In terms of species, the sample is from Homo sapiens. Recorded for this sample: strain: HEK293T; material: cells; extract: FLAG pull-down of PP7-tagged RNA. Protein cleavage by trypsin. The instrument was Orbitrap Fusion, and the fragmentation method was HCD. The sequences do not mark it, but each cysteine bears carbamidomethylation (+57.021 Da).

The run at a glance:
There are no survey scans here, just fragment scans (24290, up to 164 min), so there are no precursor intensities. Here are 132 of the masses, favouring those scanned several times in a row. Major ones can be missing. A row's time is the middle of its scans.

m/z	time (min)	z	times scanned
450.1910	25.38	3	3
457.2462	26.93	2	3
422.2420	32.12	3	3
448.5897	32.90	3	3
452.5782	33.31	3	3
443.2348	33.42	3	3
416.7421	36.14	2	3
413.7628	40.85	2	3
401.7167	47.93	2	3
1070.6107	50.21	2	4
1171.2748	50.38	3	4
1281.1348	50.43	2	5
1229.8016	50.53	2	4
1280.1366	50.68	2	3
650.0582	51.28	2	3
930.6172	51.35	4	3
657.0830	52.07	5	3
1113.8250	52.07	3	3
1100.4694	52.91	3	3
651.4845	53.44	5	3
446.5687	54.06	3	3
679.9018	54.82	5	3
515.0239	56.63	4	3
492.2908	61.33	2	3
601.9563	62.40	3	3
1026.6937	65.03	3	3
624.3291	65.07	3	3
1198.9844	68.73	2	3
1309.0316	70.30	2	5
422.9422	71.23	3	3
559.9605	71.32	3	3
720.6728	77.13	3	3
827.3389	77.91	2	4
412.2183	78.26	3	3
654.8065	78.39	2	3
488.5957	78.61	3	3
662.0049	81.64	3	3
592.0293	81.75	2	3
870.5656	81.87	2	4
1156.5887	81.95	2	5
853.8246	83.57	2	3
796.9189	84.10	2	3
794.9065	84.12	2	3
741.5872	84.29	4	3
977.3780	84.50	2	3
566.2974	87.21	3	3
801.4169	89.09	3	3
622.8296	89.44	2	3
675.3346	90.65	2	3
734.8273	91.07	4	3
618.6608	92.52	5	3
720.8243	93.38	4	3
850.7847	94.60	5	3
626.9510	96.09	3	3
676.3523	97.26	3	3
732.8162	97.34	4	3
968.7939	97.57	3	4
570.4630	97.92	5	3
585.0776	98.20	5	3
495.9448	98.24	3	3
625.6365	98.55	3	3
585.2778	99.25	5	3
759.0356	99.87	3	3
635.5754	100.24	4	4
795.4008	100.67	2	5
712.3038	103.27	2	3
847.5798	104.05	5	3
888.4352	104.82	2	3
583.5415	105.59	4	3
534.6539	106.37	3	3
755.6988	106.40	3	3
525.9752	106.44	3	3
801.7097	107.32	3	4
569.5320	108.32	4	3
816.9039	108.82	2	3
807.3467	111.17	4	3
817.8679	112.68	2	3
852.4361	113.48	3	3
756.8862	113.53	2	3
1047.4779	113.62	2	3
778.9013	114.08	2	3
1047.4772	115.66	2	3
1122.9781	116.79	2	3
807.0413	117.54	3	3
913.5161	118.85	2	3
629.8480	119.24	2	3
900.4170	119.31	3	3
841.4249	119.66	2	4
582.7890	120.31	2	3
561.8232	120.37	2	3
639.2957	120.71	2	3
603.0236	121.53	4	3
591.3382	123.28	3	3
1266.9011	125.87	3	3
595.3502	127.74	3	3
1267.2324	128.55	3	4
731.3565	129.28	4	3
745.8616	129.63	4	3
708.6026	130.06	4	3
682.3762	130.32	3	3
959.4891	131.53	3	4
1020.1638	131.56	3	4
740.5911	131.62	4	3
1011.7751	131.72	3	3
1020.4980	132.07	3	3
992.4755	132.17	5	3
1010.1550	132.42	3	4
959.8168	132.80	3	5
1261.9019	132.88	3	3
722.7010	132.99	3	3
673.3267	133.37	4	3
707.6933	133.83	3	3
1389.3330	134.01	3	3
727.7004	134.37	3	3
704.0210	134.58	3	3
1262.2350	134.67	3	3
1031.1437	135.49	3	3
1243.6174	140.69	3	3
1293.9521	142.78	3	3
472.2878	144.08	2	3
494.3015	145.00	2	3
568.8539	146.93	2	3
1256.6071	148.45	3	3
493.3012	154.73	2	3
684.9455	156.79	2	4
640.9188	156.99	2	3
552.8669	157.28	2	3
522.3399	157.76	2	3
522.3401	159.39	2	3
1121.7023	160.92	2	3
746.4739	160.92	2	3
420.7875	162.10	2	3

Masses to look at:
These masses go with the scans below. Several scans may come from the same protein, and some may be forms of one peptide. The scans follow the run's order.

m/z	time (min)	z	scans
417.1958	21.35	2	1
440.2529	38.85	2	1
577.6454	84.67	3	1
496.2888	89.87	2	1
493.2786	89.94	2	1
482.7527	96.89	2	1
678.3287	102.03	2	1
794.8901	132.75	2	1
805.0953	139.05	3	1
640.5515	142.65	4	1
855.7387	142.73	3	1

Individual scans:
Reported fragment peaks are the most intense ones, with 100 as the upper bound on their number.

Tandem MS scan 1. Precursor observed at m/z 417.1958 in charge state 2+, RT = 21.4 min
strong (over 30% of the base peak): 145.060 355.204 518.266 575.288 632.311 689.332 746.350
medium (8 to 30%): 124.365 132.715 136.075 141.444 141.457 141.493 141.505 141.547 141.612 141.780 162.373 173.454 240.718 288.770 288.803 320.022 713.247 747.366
Fragment annotation:
imm Y: 136.075
b2: 145.060
y3: 355.204
y4: 518.266
y5: 575.288
y6: 632.311
y7: 689.332
y8: 746.350
Assignment: SGGGGYSSR[Label:13C(6)], almost certain, 99%

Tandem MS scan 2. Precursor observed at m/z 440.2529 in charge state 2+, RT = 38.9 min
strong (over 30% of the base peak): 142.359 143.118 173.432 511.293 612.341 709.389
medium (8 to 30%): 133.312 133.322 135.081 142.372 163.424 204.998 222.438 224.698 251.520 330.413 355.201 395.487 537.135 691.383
Fragment annotation:
a2: 143.118
y7++: 355.201
b6: 511.293
b7: 612.341
y7-H2O: 691.383
y7: 709.389
Assignment: VAPGSVTSR[Label:13C(6)], about even, 55%

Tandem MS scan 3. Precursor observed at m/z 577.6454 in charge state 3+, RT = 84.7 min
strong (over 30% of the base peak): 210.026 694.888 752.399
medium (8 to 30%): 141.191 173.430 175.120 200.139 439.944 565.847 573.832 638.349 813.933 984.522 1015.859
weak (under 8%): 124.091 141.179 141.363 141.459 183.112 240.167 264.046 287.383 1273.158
Fragment annotation:
a2: 200.139
y9++: 573.832
y10++: 638.349
y11++: 694.888
y12++: 752.399
y8: 984.522
Assignment: NLDIER[Label:13C(6)]PTYTNLNR[Label:13C(6)], highly likely, 90%

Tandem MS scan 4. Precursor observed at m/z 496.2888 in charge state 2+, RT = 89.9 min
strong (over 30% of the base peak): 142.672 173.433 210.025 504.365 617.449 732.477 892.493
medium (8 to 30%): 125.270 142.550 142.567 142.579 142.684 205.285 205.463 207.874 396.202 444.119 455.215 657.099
Fragment annotation:
y4: 504.365
y5: 617.449
y6: 732.477
y7: 892.493
Assignment: VCDIILPR[Label:13C(6)], almost certain, 99%

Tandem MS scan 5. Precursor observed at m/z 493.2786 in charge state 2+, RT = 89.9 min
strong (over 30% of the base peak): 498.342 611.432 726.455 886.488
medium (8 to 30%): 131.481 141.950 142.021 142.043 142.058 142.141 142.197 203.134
Against scan 4, the neutral mass is about 6.02 Da lighter. Shifted by that mass: scan 4's y4 to 498.342, y5 to 611.432, y6 to 726.455, y7 to 886.488.
Fragment annotation:
y4: 498.342
y5: 611.432
y6: 726.455
y7: 886.488
Assignment: VCDIILPR, almost certain, 99%

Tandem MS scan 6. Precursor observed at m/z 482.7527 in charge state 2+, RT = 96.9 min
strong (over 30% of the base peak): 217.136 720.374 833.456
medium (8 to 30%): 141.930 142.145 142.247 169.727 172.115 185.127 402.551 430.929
Fragment annotation:
y1: 185.127
a2: 217.136
y6: 720.374
y7: 833.456
Assignment: MLGALYMR[Label:13C(6)15N(4)], more likely than not, 80%

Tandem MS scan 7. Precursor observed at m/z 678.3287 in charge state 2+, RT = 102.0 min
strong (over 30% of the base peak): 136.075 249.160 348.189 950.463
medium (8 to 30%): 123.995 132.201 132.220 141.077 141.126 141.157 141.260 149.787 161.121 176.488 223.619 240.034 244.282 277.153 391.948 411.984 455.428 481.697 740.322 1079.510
Fragment annotation:
imm Y: 136.075
a2: 249.160
b2: 277.153
y2: 348.189
y5: 740.322
y7: 950.463
y8: 1079.510
Assignment: YLEPLYNDYR[Label:13C(6)15N(4)], more likely than not, 80%

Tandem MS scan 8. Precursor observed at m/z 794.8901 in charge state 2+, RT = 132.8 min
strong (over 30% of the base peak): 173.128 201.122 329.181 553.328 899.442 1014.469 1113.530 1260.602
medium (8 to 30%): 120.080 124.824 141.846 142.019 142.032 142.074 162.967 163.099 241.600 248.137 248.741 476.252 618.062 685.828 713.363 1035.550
Fragment annotation:
imm F: 120.080
a2: 173.128
b2: 201.122
b3: 329.181
b4: 476.252
y5: 553.328
y11-H2O++: 685.828
y6: 713.363
y7: 899.442
y8: 1014.469
y9: 1113.530
y10: 1260.602
Assignment: SIQFVDWCPTGFK[Label:2H(4)], almost certain, 99%

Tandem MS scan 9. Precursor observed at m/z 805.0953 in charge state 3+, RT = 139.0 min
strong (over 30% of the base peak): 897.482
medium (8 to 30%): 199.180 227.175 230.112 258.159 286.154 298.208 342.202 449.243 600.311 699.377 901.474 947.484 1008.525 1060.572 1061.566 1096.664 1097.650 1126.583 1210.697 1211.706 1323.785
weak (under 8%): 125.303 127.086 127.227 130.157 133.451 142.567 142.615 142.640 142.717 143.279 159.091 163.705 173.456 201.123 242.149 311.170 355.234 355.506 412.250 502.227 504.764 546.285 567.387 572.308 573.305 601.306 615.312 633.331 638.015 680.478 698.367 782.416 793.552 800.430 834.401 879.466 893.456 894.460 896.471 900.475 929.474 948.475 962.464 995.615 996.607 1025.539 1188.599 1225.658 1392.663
Fragment annotation:
a2: 199.180
int(SL): 201.123
b2: 227.175
int(TQ): 230.112
int(LQ): 242.149
y2: 298.208
b3: 342.202
y3: 412.250
y8++: 449.243
y9-NH3++: 504.764
b5: 546.285
y5: 600.311
b6-H2O: 615.312
b6: 633.331
y6: 699.377
y7-H2O: 782.416
y7: 800.430
y8-H2O: 879.466
y8: 897.482
b9-H2O: 929.474
b9: 947.484
y9-NH3: 1008.525
y9: 1025.539
b10: 1060.572
b10 iso1: 1061.566
y10: 1126.583
y11: 1225.658
Assignment: LLDFGSLSNLQVTQPTVGMNFK[Label:2H(4)], almost certain, 99%

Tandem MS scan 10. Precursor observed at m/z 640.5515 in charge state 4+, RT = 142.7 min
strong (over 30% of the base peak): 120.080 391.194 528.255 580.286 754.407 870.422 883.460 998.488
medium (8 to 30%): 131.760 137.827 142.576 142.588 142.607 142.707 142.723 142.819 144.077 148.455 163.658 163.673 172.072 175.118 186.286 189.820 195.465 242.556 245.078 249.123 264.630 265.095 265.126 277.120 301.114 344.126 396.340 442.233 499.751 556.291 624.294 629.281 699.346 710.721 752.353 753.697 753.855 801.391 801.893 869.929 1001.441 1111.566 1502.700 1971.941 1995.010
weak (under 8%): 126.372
Fragment annotation:
imm F: 120.080
a2: 144.077
b2: 172.072
y1: 175.118
int(DE): 245.078
int(EF-CO): 249.123
y4++: 264.630
int(EF): 277.120
b3: 301.114
y3: 391.194
y7++: 442.233
y8++: 499.751
y4: 528.255
y9++: 556.291
y14+++: 580.286
y18+++: 753.697
y6: 754.407
y13++: 801.391
y13++ iso1: 801.893
y14++: 869.929
y7: 883.460
y8: 998.488
y9: 1111.566
y12: 1502.700
Assignment: NGEFELMHVDEFIDELLHSER, almost certain, 99%

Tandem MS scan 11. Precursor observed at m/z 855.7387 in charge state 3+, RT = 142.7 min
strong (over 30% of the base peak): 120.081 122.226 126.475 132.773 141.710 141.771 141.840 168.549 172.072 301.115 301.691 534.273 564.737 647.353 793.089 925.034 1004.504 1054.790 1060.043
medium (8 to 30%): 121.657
Relative to scan 10, this peptide measures about 6.02 Da heavier. Shared peaks include that scan's b2 and b3. Shifted by that mass: scan 10's y4 to 534.273, y8 to 1004.504.
Fragment annotation:
imm F: 120.081
b2: 172.072
b3: 301.115
y4: 534.273
y5: 647.353
y8: 1004.504
Assignment: NGEFELMHVDEFIDELLHSER[Label:13C(6)], highly likely, 90%

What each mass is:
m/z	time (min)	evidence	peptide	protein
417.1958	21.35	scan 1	SGGGGYSSR[Label:13C(6)]	SRSF6
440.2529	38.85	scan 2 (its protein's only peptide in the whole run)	VAPGSVTSR[Label:13C(6)] (uncertain)	DNAJC3, if the peptide is right (rests on one peptide)
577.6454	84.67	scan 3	NLDIER[Label:13C(6)]PTYTNLNR[Label:13C(6)]	TUBA1B (or a close relative)
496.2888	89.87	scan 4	VCDIILPR[Label:13C(6)]	PRPF38A
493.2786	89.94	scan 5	VCDIILPR	PRPF38A
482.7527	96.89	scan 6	MLGALYMR[Label:13C(6)15N(4)] (uncertain)	PRPF38A, if the peptide is right
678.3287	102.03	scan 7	YLEPLYNDYR[Label:13C(6)15N(4)] (uncertain)	PRPF38A, if the peptide is right
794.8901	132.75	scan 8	SIQFVDWCPTGFK[Label:2H(4)]	TUBA1B (or a close relative)
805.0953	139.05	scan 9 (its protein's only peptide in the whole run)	LLDFGSLSNLQVTQPTVGMNFK[Label:2H(4)]	RPS17 (rests on one peptide)
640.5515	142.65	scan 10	NGEFELMHVDEFIDELLHSER	PRPF38A
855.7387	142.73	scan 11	NGEFELMHVDEFIDELLHSER[Label:13C(6)]	PRPF38A

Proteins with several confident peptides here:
- Scans 3 and 8: 2 peptides of Tubulin alpha-1B chain (TUBA1B, P68363). These scans cover residues 216-229 and 340-352 of its 451 residues. Each could also come from a close relative.
- Scans 4, 5, 10 and 11: 2 peptides of Pre-mRNA-splicing factor 38A (PRPF38A, Q8NAV1). These scans cover residues 136-164 of its 312 residues. Scans 6 and 7 may belong here too.